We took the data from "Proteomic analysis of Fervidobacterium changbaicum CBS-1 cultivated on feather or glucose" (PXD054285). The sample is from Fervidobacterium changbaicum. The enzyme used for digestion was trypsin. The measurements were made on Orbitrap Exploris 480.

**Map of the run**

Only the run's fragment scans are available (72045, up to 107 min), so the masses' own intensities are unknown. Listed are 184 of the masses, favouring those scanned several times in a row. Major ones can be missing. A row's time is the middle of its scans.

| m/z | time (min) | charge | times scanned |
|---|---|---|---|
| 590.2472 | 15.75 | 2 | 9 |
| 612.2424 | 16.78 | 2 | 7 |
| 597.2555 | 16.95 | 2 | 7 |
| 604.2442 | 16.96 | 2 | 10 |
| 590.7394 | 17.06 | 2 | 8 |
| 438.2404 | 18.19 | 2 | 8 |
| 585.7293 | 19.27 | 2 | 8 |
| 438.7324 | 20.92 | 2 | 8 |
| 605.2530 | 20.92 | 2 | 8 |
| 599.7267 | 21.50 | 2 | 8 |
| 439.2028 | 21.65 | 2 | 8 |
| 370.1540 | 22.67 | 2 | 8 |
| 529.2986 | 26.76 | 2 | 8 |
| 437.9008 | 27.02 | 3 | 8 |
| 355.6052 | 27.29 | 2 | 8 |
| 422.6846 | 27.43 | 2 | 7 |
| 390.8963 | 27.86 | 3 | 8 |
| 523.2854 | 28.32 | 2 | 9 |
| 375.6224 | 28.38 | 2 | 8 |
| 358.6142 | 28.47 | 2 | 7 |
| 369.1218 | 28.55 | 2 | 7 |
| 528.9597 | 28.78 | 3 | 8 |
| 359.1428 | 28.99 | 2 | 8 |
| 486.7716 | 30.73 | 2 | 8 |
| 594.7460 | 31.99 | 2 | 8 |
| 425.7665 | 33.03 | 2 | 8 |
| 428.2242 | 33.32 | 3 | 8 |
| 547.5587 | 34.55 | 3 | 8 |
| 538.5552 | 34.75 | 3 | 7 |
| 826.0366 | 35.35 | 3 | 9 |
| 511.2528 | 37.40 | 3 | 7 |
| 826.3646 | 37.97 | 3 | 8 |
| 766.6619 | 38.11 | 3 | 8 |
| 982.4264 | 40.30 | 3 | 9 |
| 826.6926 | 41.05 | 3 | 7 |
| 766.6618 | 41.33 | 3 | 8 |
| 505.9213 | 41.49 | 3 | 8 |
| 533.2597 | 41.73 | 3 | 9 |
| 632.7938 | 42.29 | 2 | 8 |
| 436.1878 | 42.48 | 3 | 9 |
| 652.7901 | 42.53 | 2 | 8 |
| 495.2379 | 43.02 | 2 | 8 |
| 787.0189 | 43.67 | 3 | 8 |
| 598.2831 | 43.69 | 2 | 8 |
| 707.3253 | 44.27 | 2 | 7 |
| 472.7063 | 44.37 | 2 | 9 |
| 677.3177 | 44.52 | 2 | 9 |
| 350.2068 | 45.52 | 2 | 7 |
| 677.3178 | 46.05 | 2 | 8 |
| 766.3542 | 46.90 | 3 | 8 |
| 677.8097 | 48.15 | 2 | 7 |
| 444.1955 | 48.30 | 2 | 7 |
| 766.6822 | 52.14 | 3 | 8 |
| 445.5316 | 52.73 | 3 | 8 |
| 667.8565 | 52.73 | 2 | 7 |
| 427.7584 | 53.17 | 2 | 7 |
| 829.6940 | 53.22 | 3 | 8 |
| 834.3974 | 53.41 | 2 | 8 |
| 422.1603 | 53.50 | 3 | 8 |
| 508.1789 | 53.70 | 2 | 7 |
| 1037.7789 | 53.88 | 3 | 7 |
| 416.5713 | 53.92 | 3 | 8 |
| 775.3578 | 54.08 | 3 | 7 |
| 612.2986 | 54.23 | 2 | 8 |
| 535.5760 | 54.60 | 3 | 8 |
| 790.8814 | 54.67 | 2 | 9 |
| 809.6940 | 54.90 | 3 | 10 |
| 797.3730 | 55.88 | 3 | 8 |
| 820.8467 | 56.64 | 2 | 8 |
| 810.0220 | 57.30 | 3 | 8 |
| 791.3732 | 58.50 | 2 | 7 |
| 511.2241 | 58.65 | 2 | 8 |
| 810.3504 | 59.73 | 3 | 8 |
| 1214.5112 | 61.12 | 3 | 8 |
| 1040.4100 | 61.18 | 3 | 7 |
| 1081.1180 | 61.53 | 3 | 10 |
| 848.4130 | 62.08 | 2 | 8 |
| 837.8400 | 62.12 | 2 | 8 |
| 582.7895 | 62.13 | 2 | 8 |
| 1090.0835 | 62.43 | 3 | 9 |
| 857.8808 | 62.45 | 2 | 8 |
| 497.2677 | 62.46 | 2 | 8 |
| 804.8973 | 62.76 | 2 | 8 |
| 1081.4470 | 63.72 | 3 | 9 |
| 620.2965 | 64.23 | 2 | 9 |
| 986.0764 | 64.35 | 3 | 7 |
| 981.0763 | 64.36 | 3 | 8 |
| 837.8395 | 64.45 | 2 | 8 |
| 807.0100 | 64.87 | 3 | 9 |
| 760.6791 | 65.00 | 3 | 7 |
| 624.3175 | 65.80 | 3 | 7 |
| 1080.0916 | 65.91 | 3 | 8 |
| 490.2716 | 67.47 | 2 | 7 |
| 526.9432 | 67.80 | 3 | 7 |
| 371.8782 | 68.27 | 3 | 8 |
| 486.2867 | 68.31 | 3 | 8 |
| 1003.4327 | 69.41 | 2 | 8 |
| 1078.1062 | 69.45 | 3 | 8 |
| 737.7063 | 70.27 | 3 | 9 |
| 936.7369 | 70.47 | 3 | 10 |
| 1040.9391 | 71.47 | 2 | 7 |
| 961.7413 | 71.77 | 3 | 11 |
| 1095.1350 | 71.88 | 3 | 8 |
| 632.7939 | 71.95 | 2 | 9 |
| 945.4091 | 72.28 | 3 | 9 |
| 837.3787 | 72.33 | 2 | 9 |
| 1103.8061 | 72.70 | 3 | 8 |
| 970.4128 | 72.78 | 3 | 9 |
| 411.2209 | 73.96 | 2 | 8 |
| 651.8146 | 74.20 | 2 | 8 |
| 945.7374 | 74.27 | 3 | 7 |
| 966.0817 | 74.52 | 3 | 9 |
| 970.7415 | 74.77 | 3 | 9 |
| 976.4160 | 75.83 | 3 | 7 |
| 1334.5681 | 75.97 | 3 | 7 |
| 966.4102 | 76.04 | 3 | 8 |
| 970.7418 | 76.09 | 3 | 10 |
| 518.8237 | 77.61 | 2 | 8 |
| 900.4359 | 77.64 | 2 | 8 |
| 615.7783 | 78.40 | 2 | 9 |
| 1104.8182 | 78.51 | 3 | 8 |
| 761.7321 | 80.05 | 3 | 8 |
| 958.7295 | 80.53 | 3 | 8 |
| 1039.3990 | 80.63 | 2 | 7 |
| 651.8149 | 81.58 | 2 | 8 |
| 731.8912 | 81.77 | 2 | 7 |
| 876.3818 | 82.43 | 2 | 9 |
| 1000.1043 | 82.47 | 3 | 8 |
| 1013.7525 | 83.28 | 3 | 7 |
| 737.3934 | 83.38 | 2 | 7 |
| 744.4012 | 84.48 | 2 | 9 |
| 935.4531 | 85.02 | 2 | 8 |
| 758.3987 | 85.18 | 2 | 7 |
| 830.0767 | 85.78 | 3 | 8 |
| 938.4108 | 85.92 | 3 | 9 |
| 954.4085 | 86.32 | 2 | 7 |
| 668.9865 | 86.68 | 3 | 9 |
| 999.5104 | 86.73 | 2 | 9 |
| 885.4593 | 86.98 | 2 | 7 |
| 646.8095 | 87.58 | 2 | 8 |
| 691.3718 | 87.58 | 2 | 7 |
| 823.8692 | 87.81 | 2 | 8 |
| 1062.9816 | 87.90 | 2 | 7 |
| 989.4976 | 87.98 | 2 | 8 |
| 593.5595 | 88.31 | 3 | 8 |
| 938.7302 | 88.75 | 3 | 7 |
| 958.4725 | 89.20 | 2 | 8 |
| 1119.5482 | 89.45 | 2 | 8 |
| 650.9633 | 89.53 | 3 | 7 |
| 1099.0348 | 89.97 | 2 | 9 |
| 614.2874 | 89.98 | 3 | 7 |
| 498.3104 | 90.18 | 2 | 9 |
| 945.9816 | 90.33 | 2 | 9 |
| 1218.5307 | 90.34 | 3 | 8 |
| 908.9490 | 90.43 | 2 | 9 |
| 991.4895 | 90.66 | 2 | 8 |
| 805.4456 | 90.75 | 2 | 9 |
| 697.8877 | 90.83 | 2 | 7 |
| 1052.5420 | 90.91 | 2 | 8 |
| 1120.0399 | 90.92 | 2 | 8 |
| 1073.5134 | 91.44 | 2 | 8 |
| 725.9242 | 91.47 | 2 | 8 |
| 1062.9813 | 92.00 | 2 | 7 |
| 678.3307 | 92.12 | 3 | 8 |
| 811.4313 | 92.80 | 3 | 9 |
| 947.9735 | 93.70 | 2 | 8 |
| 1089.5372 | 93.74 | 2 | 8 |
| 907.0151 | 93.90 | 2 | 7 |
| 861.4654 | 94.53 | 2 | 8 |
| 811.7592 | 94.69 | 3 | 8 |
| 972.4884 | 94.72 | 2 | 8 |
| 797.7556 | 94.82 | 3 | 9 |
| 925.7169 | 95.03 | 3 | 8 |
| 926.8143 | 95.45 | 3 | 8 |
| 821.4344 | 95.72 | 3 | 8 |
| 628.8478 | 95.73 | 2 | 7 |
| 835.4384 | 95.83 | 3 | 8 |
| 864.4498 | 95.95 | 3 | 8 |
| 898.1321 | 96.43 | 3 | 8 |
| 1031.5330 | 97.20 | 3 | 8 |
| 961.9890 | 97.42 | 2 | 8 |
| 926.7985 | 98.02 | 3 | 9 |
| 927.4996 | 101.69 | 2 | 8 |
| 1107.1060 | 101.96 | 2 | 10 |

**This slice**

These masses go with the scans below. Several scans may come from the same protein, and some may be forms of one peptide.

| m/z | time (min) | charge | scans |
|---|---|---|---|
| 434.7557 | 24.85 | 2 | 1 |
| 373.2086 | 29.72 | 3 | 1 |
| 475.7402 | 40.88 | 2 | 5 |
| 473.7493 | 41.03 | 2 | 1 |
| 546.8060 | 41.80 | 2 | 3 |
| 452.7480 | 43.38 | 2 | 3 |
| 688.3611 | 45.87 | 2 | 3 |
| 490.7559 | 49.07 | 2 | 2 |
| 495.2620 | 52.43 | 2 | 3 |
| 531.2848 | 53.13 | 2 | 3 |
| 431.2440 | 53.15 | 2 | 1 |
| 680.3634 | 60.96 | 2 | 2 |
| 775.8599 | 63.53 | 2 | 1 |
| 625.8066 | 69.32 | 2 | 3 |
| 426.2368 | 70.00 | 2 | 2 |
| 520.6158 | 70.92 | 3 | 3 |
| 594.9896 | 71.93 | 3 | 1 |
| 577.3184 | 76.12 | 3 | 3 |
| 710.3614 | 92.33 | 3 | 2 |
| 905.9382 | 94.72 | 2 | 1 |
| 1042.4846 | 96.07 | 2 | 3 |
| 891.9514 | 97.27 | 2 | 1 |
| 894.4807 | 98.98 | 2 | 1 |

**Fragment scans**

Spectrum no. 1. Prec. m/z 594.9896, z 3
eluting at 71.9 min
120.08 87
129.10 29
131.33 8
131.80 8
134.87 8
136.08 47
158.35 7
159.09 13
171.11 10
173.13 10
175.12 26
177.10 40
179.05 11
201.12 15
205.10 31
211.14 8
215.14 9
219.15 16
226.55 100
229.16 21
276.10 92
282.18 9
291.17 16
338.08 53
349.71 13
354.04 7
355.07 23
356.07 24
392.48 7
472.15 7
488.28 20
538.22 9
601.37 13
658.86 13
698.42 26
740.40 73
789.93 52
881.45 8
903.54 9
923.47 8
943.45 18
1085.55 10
Marked peaks: 120.08 -> imm. F; 740.40 -> b13^2; 789.93 -> y13^2; 136.08 -> imm. Y; 177.10 -> a2; 205.10 -> b2; 175.12 -> y1; 698.42 -> y6; 488.28 -> y4; 658.86 -> y11^2; 349.71 -> y6^2; 601.37 -> y5; 1085.55 -> b9; 282.18 -> PLA internal; 211.14 -> PL internal
Proposed sequence: GFVYVRAEYPLAIER (confidence 99%)

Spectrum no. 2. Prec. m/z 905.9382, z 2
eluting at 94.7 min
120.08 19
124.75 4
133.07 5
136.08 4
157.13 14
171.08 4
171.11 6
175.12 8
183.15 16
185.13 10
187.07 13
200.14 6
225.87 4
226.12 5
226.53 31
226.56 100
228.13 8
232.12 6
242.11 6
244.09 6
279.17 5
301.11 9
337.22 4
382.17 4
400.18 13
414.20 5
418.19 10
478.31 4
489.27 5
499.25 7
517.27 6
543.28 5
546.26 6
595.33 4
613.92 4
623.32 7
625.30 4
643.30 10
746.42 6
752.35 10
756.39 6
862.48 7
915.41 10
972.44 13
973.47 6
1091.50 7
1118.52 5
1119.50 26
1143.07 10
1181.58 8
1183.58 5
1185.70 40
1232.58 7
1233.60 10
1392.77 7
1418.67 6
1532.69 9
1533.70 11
Marked peaks: 1119.50 -> b10; 120.08 -> imm. F; 157.13 -> a2; 972.44 -> b9; 1533.70 -> b14 M+1; 752.35 -> b7; 915.41 -> b8; 185.13 -> b2; 301.11 -> GEN internal; 1532.69 -> b14; 1232.58 -> b11; 623.32 -> b6; 1418.67 -> b13; 279.17 -> y2; 136.08 -> imm. Y
Proposed sequence: AIETAHEYGFLGENIF (confidence 99%)

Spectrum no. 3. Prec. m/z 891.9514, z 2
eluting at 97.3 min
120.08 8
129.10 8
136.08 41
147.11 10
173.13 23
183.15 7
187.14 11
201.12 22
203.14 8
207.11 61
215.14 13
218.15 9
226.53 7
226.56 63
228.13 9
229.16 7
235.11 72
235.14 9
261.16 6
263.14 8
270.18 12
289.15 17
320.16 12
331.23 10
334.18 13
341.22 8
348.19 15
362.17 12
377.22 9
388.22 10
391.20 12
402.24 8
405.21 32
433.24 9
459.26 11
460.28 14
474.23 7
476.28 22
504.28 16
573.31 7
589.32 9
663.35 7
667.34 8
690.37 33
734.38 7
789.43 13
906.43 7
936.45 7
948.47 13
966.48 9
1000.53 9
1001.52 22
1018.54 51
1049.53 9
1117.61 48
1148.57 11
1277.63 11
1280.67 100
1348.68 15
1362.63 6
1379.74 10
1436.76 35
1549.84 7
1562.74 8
Marked peaks: 173.13 -> a2; 201.12 -> b2; 1348.68 -> b13; 1277.63 -> b12; 1049.53 -> b10; 1562.74 -> b15-H2O; 203.14 -> y2; 936.45 -> b9; 734.38 -> y7
Proposed sequence: SILEGDPHSIVEAMTIA (confidence 70%)

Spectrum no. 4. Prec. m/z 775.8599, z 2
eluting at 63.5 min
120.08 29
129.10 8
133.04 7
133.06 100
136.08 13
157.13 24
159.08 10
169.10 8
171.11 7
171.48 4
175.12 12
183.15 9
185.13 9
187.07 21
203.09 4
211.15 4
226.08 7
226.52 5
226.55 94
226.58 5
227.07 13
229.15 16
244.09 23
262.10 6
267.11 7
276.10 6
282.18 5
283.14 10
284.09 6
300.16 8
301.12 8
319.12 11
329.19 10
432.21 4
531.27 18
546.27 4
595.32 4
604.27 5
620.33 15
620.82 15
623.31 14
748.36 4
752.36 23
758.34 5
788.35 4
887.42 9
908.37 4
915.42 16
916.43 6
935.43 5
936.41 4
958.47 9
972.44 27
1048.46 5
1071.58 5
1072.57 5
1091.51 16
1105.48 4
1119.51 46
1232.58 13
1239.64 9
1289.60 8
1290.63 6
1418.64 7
Relative to scan 2, this peptide measures about 260.16 Da lighter. The peaks in common include scan 2's b2, b6, b7, b8, b9, b10, b11 and b13.
Marked peaks: 133.06 -> y1; 1119.51 -> b10; 120.08 -> imm. F; 972.44 -> b9; 157.13 -> a2; 752.36 -> b7; 244.09 -> y2-H2O; 187.07 -> GE internal; 915.42 -> b8; 1091.51 -> a10; 623.31 -> b6; 136.08 -> imm. Y; 1232.58 -> b11; 319.12 -> y3; 159.08 -> GE-CO internal; 887.42 -> a8; 185.13 -> b2; 301.12 -> y3-H2O; 300.16 -> LGE internal; 1289.60 -> b12; 1418.64 -> b13; 267.11 -> HE internal; 171.11 -> LG internal; 262.10 -> y2; 595.32 -> a6; 432.21 -> y4
Proposed sequence: AIETAHEYGFLGEN (confidence 99%)

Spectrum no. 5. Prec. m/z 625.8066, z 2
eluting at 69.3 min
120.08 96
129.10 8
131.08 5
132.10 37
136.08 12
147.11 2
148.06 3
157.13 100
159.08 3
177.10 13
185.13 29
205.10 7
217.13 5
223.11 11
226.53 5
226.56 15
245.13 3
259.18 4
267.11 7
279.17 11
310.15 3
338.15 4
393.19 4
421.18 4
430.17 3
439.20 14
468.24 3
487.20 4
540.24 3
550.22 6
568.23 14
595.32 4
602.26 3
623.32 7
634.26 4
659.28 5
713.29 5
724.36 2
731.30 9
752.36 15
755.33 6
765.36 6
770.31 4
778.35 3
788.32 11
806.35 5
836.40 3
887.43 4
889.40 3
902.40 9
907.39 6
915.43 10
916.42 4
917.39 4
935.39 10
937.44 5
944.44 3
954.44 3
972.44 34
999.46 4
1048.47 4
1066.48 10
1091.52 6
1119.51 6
Against scan 4, this peptide measures about 300.11 Da lighter. The peaks in common include that scan's b2, b6, b7, b8, b9 and b10. Shifted by that mass: scan 4's y4 to 132.10 (y1 here).
Marked peaks: 157.13 -> a2; 120.08 -> imm. F; 132.10 -> y1; 972.44 -> b9; 185.13 -> b2; 752.36 -> b7; 439.20 -> ETAH internal; 177.10 -> GF-CO internal; 136.08 -> imm. Y; 279.17 -> y2; 1066.48 -> y9; 915.43 -> b8; 267.11 -> HE internal; 205.10 -> GF internal; 623.32 -> b6; 765.36 -> y6; 1091.52 -> a10; 1119.51 -> b10; 937.44 -> y8; 338.15 -> AHE internal; 1048.47 -> y9-H2O; 487.20 -> HEYG internal; 887.43 -> a8; 595.32 -> a6; 310.15 -> TAH internal; 836.40 -> y7; 468.24 -> b5-H2O; 430.17 -> HEY internal; 954.44 -> b9-H2O; 724.36 -> a7
Proposed sequence: AIETAHEYGFL (confidence 99%)

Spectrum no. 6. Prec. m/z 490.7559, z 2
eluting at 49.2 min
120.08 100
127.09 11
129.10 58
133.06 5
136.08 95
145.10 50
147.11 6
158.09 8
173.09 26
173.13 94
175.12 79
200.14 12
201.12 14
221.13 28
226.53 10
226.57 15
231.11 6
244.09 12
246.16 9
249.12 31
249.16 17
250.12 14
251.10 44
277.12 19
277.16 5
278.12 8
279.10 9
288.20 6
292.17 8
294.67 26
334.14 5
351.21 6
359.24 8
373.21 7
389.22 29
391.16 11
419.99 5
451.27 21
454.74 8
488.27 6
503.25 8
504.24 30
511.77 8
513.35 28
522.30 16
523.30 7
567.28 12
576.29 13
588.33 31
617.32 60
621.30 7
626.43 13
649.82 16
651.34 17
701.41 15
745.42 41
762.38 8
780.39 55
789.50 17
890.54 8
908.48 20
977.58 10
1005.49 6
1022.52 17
Marked peaks: 136.08 -> imm. Y; 173.13 -> a2; 175.12 -> y1; 780.39 -> y6; 651.34 -> y5; 522.30 -> y4; 201.12 -> b2; 246.16 -> y2; 158.09 -> y1-NH3; 359.24 -> y3; 762.38 -> y6-H2O
Proposed sequence: SIEEYIAR (confidence 99%)

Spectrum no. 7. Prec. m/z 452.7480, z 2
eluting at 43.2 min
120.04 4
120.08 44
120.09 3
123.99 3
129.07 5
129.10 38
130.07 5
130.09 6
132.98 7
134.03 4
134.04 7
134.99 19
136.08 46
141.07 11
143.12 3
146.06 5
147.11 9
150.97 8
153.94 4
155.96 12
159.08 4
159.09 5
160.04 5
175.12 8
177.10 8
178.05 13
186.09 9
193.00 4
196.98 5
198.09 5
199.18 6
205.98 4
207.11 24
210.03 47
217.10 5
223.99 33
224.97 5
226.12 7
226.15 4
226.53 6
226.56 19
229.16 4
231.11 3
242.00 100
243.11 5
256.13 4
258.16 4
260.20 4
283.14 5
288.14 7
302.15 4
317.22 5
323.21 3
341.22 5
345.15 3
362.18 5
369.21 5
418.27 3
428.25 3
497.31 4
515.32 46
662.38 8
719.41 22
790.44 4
Marked peaks: 515.32 -> y5; 120.08 -> imm. F; 129.10 -> y1-H2O; 719.41 -> y7; 186.09 -> b3; 147.11 -> y1; 662.38 -> y6; 130.09 -> y1-NH3; 243.11 -> b4; 317.22 -> y3; 369.21 -> PTGL internal; 302.15 -> GFP internal; 256.13 -> PTG internal; 497.31 -> y5-H2O; 258.16 -> y5^2; 790.44 -> y8; 260.20 -> y2; 418.27 -> y4
Proposed sequence: GGAGFPTGLK (confidence 99%)

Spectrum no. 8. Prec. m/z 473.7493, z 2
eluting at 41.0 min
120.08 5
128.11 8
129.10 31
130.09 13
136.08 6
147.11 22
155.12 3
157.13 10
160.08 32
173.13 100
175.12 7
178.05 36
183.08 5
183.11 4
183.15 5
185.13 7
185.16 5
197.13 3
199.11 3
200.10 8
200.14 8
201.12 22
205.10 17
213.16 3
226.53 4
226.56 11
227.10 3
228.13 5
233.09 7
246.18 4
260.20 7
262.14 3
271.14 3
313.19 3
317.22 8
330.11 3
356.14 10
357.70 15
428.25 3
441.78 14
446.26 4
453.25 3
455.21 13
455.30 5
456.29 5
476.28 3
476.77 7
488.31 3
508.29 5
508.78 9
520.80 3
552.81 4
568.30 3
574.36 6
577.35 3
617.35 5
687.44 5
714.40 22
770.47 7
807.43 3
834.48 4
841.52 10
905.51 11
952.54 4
Marked peaks: 129.10 -> y1-H2O; 714.40 -> y6; 147.11 -> y1; 205.10 -> a2; 357.70 -> y6^2; 130.09 -> y1-NH3; 233.09 -> b2; 260.20 -> y2; 617.35 -> y5; 488.31 -> y4
Proposed sequence: MTPEEVIK (confidence 98%)

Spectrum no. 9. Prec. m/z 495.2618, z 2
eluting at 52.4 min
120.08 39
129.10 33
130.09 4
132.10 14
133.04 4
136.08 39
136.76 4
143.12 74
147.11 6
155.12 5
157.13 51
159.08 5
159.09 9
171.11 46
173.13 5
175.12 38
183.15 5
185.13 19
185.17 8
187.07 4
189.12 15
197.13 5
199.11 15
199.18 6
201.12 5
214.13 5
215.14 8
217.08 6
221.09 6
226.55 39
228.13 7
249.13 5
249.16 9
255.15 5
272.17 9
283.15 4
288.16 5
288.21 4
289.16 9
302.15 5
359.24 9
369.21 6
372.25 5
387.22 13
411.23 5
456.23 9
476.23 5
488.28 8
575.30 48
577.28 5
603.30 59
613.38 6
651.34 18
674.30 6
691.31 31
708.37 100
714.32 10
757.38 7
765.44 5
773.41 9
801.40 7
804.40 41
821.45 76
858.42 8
Marked peaks: 603.30 -> b7; 575.30 -> a7; 171.11 -> y2-H2O; 120.08 -> imm. F; 189.12 -> y2; 132.10 -> y1; 387.22 -> y4; 773.41 -> a9; 456.23 -> b6; 858.42 -> b10; 801.40 -> b9; 369.21 -> y4-H2O; 302.15 -> b7^2; 214.13 -> b2
Proposed sequence: GRGGAGFPTGL (confidence 99%)

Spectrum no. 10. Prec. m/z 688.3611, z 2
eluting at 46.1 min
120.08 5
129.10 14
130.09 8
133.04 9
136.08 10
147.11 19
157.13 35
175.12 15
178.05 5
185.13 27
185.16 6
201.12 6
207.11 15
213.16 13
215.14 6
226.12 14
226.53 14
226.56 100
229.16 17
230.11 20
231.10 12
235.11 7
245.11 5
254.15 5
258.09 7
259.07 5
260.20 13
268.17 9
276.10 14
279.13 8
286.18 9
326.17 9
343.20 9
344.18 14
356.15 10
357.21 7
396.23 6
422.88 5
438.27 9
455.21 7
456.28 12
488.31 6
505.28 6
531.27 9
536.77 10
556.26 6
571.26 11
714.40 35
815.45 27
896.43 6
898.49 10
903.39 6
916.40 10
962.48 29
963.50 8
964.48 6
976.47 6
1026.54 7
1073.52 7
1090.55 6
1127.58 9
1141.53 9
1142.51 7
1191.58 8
Compared with scan 8, the neutral mass is about 429.22 Da heavier. Recurring here: scan 8's y1, y2, y4 and y6.
Marked peaks: 157.13 -> a2; 714.40 -> y6; 962.48 -> y8; 815.45 -> y7; 185.13 -> b2; 147.11 -> y1; 129.10 -> y1-H2O; 260.20 -> y2; 898.49 -> y8-CH4SO; 536.77 -> y9-H2O^2; 356.15 -> PEE internal; 286.18 -> b3; 268.17 -> b3-H2O; 343.20 -> LTQ internal; 130.09 -> y1-NH3; 1073.52 -> y9-NH3; 455.21 -> PEEV internal; 396.23 -> b4-H2O; 488.31 -> y4; 1090.55 -> y9
Proposed sequence: ALTQM(+15.99)TPEEVIK (confidence 99%)

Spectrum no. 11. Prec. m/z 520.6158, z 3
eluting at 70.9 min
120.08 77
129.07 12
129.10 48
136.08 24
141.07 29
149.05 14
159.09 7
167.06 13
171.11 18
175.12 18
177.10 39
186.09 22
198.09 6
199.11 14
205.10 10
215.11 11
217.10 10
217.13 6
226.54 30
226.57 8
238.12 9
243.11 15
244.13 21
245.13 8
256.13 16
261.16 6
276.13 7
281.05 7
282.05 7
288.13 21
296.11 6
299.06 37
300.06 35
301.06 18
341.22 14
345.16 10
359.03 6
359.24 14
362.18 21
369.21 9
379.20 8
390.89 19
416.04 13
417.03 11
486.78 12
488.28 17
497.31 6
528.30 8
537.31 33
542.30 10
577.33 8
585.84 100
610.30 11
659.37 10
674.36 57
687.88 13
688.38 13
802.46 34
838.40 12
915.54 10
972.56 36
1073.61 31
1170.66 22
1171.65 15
Against scan 7, the neutral mass is about 655.34 Da heavier. Recurring here: that scan's b3 and b4. Moved by the same mass: scan 7's y1 to 802.46 (y6 here), y2 to 915.54 (y7 here), y3 to 972.56 (y8 here), y4 to 1073.61 (y9 here), y5 to 1170.66 (y10 here).
Marked peaks: 585.84 -> y10^2; 120.08 -> imm. F; 674.36 -> y5; 177.10 -> GF-CO internal; 972.56 -> y8; 802.46 -> y6; 537.31 -> y9^2; 1073.61 -> y9; 186.09 -> b3; 1170.66 -> y10; 175.12 -> y1; 171.11 -> GL internal; 488.28 -> y4; 256.13 -> PTG internal; 243.11 -> b4; 359.24 -> y3; 199.11 -> PT internal; 688.38 -> y12^2 M+1; 687.88 -> y12^2; 486.78 -> y8^2; 129.07 -> GA internal; 215.11 -> a4; 205.10 -> GF internal; 659.37 -> y11^2; 915.54 -> y7; 369.21 -> PTGL internal; 238.12 -> PTG-H2O internal; 528.30 -> y9-H2O^2; 245.13 -> FP internal; 276.13 -> AGF internal; 159.09 -> imm. W; 497.31 -> PTGLK internal; 217.13 -> FP-CO internal
Proposed sequence: GGAGFPTGLKWELAR (confidence 99%)

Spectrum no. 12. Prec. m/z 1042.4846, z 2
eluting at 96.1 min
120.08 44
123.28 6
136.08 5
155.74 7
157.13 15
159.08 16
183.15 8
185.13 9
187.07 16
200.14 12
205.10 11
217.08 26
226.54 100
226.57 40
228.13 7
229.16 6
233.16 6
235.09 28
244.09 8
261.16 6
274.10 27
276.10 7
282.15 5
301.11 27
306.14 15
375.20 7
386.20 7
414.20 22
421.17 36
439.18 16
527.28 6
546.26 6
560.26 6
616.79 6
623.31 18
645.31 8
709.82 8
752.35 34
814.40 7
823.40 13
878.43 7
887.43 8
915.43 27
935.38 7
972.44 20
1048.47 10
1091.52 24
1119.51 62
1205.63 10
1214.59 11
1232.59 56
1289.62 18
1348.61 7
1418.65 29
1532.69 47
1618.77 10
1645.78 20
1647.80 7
Relative to scan 2, this peptide measures about 273.09 Da heavier. Shared peaks include that scan's b6, b7, b8, b9, b10, b11, b13 and b14.
Marked peaks: 1119.51 -> b10; 1232.59 -> b11; 1532.69 -> b14; 120.08 -> imm. F; 421.17 -> y4-H2O; 752.35 -> b7; 1418.65 -> b13; 235.09 -> y2; 301.11 -> GEN internal; 274.10 -> y3-H2O; 915.43 -> b8; 217.08 -> y2-H2O; 1091.52 -> a10; 414.20 -> LGEN internal; 972.44 -> b9; 1645.78 -> b15; 1289.62 -> b12; 623.31 -> b6; 439.18 -> y4; 159.08 -> GT internal; 187.07 -> GE internal; 306.14 -> FGT internal; 157.13 -> a2; 823.40 -> b15^2; 200.14 -> NI-CO internal; 1214.59 -> b11-H2O; 205.10 -> GF internal; 185.13 -> b2; 244.09 -> EN internal; 645.31 -> b12^2; 709.82 -> b13^2; 228.13 -> NI internal; 375.20 -> NIF internal; 560.26 -> b10^2; 233.16 -> FL-CO internal; 261.16 -> FL internal; 616.79 -> b11^2; 136.08 -> imm. Y
Proposed sequence: AIETAHEYGFLGENIFGTD (confidence 99%)

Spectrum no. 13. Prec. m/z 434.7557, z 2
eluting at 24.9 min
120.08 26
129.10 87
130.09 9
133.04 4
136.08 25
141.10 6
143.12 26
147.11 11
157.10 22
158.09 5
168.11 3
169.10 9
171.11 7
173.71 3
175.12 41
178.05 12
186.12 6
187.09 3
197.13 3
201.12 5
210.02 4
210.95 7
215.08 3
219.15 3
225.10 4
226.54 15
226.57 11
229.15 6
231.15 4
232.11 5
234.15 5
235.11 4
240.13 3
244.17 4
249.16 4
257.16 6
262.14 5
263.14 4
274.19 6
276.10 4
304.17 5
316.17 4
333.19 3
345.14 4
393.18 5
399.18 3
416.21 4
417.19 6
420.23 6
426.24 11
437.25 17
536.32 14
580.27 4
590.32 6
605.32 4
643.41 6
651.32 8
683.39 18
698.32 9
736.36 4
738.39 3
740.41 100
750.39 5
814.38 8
Marked peaks: 740.41 -> y6; 175.12 -> y1; 120.08 -> imm. F; 136.08 -> imm. Y; 683.39 -> y5; 437.25 -> y3; 536.32 -> y4; 426.24 -> parent-NH3^2; 169.10 -> b2-NH3; 420.23 -> y3-NH3; 186.12 -> b2; 274.19 -> y2; 257.16 -> y2-NH3; 158.09 -> y1-NH3; 304.17 -> GFV internal; 316.17 -> b3-NH3; 263.14 -> VY internal; 168.11 -> b2-H2O; 333.19 -> b3
Proposed sequence: KGFVYVR (confidence 99%)

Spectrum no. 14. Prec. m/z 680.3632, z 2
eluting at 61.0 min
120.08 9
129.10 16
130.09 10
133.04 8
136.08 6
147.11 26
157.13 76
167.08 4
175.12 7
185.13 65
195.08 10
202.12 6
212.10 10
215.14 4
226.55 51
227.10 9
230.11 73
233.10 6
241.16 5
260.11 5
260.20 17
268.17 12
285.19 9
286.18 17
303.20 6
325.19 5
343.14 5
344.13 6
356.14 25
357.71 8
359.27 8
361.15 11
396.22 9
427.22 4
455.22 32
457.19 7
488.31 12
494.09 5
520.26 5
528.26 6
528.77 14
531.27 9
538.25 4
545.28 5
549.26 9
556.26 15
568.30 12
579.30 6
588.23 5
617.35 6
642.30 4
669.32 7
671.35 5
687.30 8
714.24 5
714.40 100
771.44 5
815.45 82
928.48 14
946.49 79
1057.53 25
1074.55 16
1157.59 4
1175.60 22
Against scan 10, the neutral mass is about 16.00 Da lighter. The peaks in common include scan 10's b2, b3, y1, y2, y4, y6 and y7. Moved by the same mass: that scan's y8 to 946.49, y9 to 1074.55.
Marked peaks: 714.40 -> y6; 815.45 -> y7; 946.49 -> y8; 157.13 -> a2; 230.11 -> TQ internal; 185.13 -> b2; 455.22 -> PEEV internal; 147.11 -> y1; 356.14 -> PEE internal; 1057.53 -> y9-NH3; 1175.60 -> y10; 260.20 -> y2; 286.18 -> b3; 1074.55 -> y9; 129.10 -> y1-H2O; 528.77 -> y9-H2O^2; 928.48 -> y8-H2O; 268.17 -> b3-H2O; 568.30 -> PEEVI internal; 488.31 -> y4; 361.15 -> TQM internal; 130.09 -> y1-NH3; 212.10 -> TQ-H2O internal; 396.22 -> b4-H2O; 227.10 -> PE internal; 357.71 -> y6^2; 359.27 -> y3; 457.19 -> TPEE internal; 202.12 -> TQ-CO internal; 233.10 -> MT internal; 579.30 -> y10-H2O^2; 617.35 -> y5; 545.28 -> b5; 260.11 -> QM internal; 343.14 -> TQM-H2O internal; 1157.59 -> y10-H2O; 215.14 -> LT internal
Proposed sequence: ALTQMTPEEVIK (confidence 99%)

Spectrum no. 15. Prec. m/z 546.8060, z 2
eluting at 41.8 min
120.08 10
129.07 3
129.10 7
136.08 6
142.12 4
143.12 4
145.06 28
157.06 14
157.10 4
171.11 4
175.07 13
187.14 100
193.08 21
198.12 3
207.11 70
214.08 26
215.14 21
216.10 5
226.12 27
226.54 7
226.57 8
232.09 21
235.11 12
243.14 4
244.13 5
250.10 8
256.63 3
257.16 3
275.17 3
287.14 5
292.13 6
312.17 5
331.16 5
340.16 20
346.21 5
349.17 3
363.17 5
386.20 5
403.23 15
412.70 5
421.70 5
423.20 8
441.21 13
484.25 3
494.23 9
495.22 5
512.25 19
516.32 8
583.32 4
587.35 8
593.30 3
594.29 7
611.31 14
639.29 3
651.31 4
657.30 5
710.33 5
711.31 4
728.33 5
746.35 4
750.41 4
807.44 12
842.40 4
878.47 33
Marked peaks: 187.14 -> a2; 878.47 -> y9; 215.14 -> b2; 403.23 -> y4; 807.44 -> y8; 516.32 -> y5; 587.35 -> y6; 129.10 -> y1-H2O; 136.08 -> imm. Y; 292.13 -> AGY internal; 363.17 -> AGYA internal; 386.20 -> y4-NH3; 346.21 -> y3; 750.41 -> y7; 275.17 -> y2; 257.16 -> y2-H2O
Proposed sequence: TIAGYAIGAQK (confidence 99%)

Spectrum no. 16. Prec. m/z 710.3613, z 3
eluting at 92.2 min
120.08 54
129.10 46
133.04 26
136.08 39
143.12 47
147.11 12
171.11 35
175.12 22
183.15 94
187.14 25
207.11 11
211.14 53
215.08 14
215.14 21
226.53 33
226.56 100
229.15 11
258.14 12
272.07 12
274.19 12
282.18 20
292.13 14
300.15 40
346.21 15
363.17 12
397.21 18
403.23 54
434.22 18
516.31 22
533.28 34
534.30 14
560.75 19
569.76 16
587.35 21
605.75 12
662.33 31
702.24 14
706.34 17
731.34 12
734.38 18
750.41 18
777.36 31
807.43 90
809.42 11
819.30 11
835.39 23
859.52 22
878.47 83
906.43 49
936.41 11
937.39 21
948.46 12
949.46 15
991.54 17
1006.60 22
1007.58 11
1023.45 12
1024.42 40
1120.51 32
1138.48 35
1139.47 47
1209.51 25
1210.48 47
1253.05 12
Relative to scan 15, this peptide measures about 1036.46 Da heavier. Shared peaks include scan 15's y3, y4, y5, y6, y7, y8 and y9.
Marked peaks: 807.43 -> y8; 878.47 -> y9; 403.23 -> y4; 906.43 -> b9; 129.10 -> y1-H2O; 300.15 -> VEA internal; 136.08 -> imm. Y; 1120.51 -> b11-H2O; 835.39 -> b8; 516.31 -> y5; 587.35 -> y6; 560.75 -> b11-H2O^2; 750.41 -> y7; 706.34 -> b7; 991.54 -> y10; 569.76 -> b11^2; 346.21 -> y3; 292.13 -> AGY internal; 363.17 -> AGYA internal; 147.11 -> y1; 258.14 -> y2-NH3; 809.42 -> y16-H2O^2
Proposed sequence: GDPHSIVEAMTIAGYAIGAQK (confidence 99%)

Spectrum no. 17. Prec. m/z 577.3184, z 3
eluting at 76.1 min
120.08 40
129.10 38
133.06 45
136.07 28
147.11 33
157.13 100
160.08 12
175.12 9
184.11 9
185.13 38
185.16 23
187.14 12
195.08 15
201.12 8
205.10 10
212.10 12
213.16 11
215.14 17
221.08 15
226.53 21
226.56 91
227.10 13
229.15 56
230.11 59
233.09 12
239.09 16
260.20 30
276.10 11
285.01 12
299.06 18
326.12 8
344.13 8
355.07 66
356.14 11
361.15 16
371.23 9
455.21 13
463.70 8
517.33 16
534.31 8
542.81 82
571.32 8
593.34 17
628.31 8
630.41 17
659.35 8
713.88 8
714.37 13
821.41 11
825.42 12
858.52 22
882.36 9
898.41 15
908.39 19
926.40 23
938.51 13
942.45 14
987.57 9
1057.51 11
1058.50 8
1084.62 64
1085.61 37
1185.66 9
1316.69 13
Relative to scan 14, this peptide measures about 370.22 Da heavier. The peaks in common include that scan's b2, y1 and y2. Shifted by that mass, divided by the ion's charge: that scan's y4 to 858.52 (y7 here), y5 to 987.57 (y8 here), y6 to 1084.62 (y9 here), y6^2 to 542.81 (y9^2 here), y7 to 1185.66 (y10 here).
Marked peaks: 157.13 -> a2; 542.81 -> y9^2; 1084.62 -> y9; 129.10 -> y1-H2O; 185.13 -> b2; 147.11 -> y1; 260.20 -> y2; 858.52 -> y7; 593.34 -> y10^2; 630.41 -> y5; 361.15 -> TQM internal; 517.33 -> y4; 714.37 -> y12-NH3^2; 455.21 -> PEEV internal; 1316.69 -> y11; 356.14 -> PEE internal; 1185.66 -> y10; 987.57 -> y8; 371.23 -> y3-H2O; 713.88 -> y12-H2O^2; 534.31 -> y9-NH3^2; 628.31 -> b6-H2O
Proposed sequence: ALTQMTPEEVIKEIK (confidence 99%)

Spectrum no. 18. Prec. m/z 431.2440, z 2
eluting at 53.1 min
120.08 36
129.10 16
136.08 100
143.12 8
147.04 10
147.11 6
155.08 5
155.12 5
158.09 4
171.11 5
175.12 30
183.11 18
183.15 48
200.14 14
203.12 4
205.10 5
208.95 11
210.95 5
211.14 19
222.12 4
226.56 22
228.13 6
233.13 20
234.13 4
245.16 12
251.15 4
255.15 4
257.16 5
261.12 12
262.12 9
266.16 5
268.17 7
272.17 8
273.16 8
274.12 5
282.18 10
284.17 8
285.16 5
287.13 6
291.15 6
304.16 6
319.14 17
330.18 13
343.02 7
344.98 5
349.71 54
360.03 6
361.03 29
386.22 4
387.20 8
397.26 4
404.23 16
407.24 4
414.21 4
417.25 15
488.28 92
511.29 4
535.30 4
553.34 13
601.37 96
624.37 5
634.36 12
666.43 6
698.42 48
Relative to scan 1, this peptide measures about 921.47 Da lighter. Recurring here: that scan's y1, y4, y5, y6 and y6^2.
Marked peaks: 136.08 -> imm. Y; 601.37 -> y5; 488.28 -> y4; 349.71 -> y6^2; 698.42 -> y6; 183.15 -> PL-CO internal; 175.12 -> y1; 233.13 -> a2; 211.14 -> PL internal; 417.25 -> y3; 261.12 -> b2; 282.18 -> PLA internal; 287.13 -> y2-NH3; 304.16 -> y2; 158.09 -> y1-NH3
Proposed sequence: YPLAIER (confidence 99%)

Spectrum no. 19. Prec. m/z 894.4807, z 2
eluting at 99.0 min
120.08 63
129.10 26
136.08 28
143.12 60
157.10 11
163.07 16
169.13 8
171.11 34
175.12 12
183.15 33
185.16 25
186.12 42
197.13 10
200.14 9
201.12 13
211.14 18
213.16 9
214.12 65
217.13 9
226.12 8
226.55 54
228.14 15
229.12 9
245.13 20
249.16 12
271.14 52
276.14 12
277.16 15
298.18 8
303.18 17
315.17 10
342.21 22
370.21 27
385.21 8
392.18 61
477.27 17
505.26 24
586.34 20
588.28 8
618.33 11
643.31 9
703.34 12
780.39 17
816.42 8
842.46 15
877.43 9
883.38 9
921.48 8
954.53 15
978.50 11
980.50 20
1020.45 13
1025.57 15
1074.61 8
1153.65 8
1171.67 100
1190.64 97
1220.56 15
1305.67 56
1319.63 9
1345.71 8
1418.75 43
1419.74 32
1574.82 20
Marked peaks: 1190.64 -> y10; 214.12 -> b2; 1305.67 -> y11; 271.14 -> b3; 1418.75 -> y12; 186.12 -> a2; 136.08 -> imm. Y; 370.21 -> b4; 980.50 -> y8; 780.39 -> y6; 175.12 -> y1; 298.18 -> PLS internal; 385.21 -> GVID internal
Proposed sequence: NVGVIDPLSIEEYIAR (confidence 99%)

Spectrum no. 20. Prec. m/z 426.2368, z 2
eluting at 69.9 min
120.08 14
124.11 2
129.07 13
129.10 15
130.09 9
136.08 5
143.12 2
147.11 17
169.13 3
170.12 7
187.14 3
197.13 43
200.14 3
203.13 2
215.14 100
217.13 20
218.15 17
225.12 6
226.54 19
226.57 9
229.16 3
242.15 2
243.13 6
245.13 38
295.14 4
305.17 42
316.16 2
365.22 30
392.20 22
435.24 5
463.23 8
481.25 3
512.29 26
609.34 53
Marked peaks: 215.14 -> a2; 609.34 -> y5; 305.17 -> y5^2; 245.13 -> PF internal; 365.22 -> y3; 512.29 -> y4; 392.20 -> PFF internal; 217.13 -> PF-CO internal; 147.11 -> y1; 218.15 -> y2; 129.10 -> y1-H2O; 120.08 -> imm. F; 130.09 -> y1-NH3; 463.23 -> PFFA internal; 225.12 -> b2-H2O; 243.13 -> b2; 295.14 -> FF internal; 200.14 -> y2-H2O
Proposed sequence: EIPFFAK (confidence 99%)

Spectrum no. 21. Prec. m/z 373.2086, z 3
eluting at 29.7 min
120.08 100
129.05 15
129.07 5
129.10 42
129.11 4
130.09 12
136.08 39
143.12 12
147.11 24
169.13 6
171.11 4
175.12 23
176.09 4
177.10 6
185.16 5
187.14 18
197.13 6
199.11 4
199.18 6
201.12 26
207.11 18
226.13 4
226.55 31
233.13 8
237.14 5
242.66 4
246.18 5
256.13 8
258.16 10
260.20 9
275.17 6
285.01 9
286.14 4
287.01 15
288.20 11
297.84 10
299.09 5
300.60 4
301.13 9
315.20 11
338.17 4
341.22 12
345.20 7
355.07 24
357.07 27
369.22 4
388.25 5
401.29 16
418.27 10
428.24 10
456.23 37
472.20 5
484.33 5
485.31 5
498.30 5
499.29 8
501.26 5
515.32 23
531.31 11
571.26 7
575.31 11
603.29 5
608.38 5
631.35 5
Against scan 9, the neutral mass is about 128.09 Da heavier. The peaks in common include scan 9's b6. Moved by the same mass: scan 9's y1 to 260.20 (y2 here), y4 to 515.32 (y5 here).
Marked peaks: 120.08 -> imm. F; 129.10 -> y1-H2O; 456.23 -> b6; 201.12 -> y4-NH3^2; 147.11 -> y1; 515.32 -> y5; 130.09 -> y1-NH3; 258.16 -> y5^2; 428.24 -> a6; 418.27 -> y4; 260.20 -> y2; 256.13 -> PTG internal; 129.11 -> imm. R; 369.22 -> PTGL internal
Proposed sequence: GRGGAGFPTGLK (confidence 90%)

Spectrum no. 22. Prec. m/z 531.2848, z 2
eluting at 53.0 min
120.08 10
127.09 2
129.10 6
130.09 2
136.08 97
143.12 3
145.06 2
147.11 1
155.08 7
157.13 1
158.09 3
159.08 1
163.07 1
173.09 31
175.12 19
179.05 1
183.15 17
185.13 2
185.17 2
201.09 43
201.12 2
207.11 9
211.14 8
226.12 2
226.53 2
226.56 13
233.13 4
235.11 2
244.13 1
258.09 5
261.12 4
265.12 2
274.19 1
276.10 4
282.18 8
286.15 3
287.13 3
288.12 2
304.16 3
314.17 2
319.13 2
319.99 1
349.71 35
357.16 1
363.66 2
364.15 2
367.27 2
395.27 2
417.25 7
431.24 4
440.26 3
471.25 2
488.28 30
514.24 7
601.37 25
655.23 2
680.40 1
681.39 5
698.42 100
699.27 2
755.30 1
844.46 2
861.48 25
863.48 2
Against scan 18, this peptide measures about 200.08 Da heavier. Recurring here: scan 18's y1, y2, y3, y4, y5, y6 and y6^2.
Marked peaks: 698.42 -> y6; 136.08 -> imm. Y; 201.09 -> b2; 349.71 -> y6^2; 173.09 -> a2; 488.28 -> y4; 601.37 -> y5; 861.48 -> y7; 175.12 -> y1; 183.15 -> PL-CO internal; 211.14 -> PL internal; 282.18 -> PLA internal; 417.25 -> y3; 681.39 -> y6-NH3; 431.24 -> y7^2; 261.12 -> YP internal; 233.13 -> YP-CO internal; 304.16 -> y2; 287.13 -> y2-NH3; 286.15 -> y2-H2O; 158.09 -> y1-NH3; 844.46 -> y7-NH3; 395.27 -> PLAI internal; 185.13 -> LA internal; 314.17 -> AIE internal; 364.15 -> b3; 157.13 -> LA-CO internal; 680.40 -> y6-H2O
Proposed sequence: AEYPLAIER (confidence 99%)

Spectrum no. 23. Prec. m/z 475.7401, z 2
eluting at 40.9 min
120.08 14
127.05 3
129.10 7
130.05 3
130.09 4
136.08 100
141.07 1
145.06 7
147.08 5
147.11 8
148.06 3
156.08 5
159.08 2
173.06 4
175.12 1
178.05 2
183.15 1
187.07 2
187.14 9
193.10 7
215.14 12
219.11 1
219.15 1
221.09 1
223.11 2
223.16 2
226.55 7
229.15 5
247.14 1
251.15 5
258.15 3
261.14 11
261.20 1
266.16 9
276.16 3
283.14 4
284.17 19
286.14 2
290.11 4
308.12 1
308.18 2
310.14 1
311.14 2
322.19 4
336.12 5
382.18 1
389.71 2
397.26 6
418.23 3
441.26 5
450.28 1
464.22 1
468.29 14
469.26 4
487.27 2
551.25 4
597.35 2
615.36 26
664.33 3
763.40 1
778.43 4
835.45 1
Marked peaks: 136.08 -> imm. Y; 615.36 -> y5; 284.17 -> y2; 468.29 -> y4; 120.08 -> imm. F; 266.16 -> y2-H2O; 147.11 -> y1; 129.10 -> y1-H2O; 193.10 -> GY-CO internal; 145.06 -> a2; 397.26 -> y3; 251.15 -> LH internal; 336.12 -> b3; 173.06 -> b2; 130.09 -> y1-NH3; 283.14 -> YF-CO internal; 778.43 -> y6; 322.19 -> ALH internal; 418.23 -> y7^2; 308.18 -> y5^2; 389.71 -> y6^2; 311.14 -> YF internal; 223.16 -> LH-CO internal; 835.45 -> y7; 221.09 -> GY internal; 219.11 -> FA internal; 382.18 -> YFA internal; 450.28 -> y4-H2O; 308.12 -> a3
Proposed sequence: DGYFALHK (confidence 99%)

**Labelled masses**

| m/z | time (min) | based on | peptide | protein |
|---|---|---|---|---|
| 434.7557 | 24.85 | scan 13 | KGFVYVR | NADH-quinone oxidoreductase subunit NuoF (A0ABX5QRD5) |
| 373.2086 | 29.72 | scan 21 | GRGGAGFPTGLK | NADH-quinone oxidoreductase subunit NuoF (A0ABX5QRD5) |
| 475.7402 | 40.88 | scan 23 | DGYFALHK | NADH-quinone oxidoreductase subunit NuoF (A0ABX5QRD5) |
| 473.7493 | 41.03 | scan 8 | MTPEEVIK | NADH-quinone oxidoreductase subunit NuoF (A0ABX5QRD5) |
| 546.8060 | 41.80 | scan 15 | TIAGYAIGAQK | NADH-quinone oxidoreductase subunit NuoF (A0ABX5QRD5) |
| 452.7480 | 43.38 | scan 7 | GGAGFPTGLK | NADH-quinone oxidoreductase subunit NuoF (A0ABX5QRD5) |
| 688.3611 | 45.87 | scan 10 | ALTQM(+15.99)TPEEVIK | NADH-quinone oxidoreductase subunit NuoF (A0ABX5QRD5) |
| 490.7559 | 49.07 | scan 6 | SIEEYIAR | NADH-quinone oxidoreductase subunit NuoF (A0ABX5QRD5) |
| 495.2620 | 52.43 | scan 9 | GRGGAGFPTGL | NADH-quinone oxidoreductase subunit NuoF (A0ABX5QRD5) |
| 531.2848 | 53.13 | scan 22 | AEYPLAIER | NADH-quinone oxidoreductase subunit NuoF (A0ABX5QRD5) |
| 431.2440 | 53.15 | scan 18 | YPLAIER | NADH-quinone oxidoreductase subunit NuoF (A0ABX5QRD5) |
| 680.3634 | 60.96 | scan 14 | ALTQMTPEEVIK | NADH-quinone oxidoreductase subunit NuoF (A0ABX5QRD5) |
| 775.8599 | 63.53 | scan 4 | AIETAHEYGFLGEN | NADH-quinone oxidoreductase subunit NuoF (A0ABX5QRD5) |
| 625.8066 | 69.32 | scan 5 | AIETAHEYGFL | NADH-quinone oxidoreductase subunit NuoF (A0ABX5QRD5) |
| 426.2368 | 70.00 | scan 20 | EIPFFAK | NADH-quinone oxidoreductase subunit NuoF (A0ABX5QRD5) |
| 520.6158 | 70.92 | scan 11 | GGAGFPTGLKWELAR | NADH-quinone oxidoreductase subunit NuoF (A0ABX5QRD5) |
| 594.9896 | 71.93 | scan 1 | GFVYVRAEYPLAIER | NADH-quinone oxidoreductase subunit NuoF (A0ABX5QRD5) |
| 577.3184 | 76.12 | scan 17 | ALTQMTPEEVIKEIK | NADH-quinone oxidoreductase subunit NuoF (A0ABX5QRD5) |
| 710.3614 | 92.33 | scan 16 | GDPHSIVEAMTIAGYAIGAQK | NADH-quinone oxidoreductase subunit NuoF (A0ABX5QRD5) |
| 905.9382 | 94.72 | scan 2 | AIETAHEYGFLGENIF | NADH-quinone oxidoreductase subunit NuoF (A0ABX5QRD5) |
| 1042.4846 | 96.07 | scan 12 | AIETAHEYGFLGENIFGTD | NADH-quinone oxidoreductase subunit NuoF (A0ABX5QRD5) |
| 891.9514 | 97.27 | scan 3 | SILEGDPHSIVEAMTIA (uncertain) | NADH-quinone oxidoreductase subunit NuoF (A0ABX5QRD5), if the peptide is right |
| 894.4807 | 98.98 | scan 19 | NVGVIDPLSIEEYIAR | NADH-quinone oxidoreductase subunit NuoF (A0ABX5QRD5) |

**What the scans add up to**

- Scans 1, 2, 4, 5, 6, 7, 8, 9, 10, 11, 12, 13, 14, 15, 16, 17, 18, 19, 20, 21, 22 and 23: 21 peptides of NADH-quinone oxidoreductase subunit NuoF (CBS1_03035, A0ABX5QRD5). These scans cover residues 110-116, 124-162, 168-184, 213-248 and 252-270 of its 609 residues. Scan 3 may belong here too.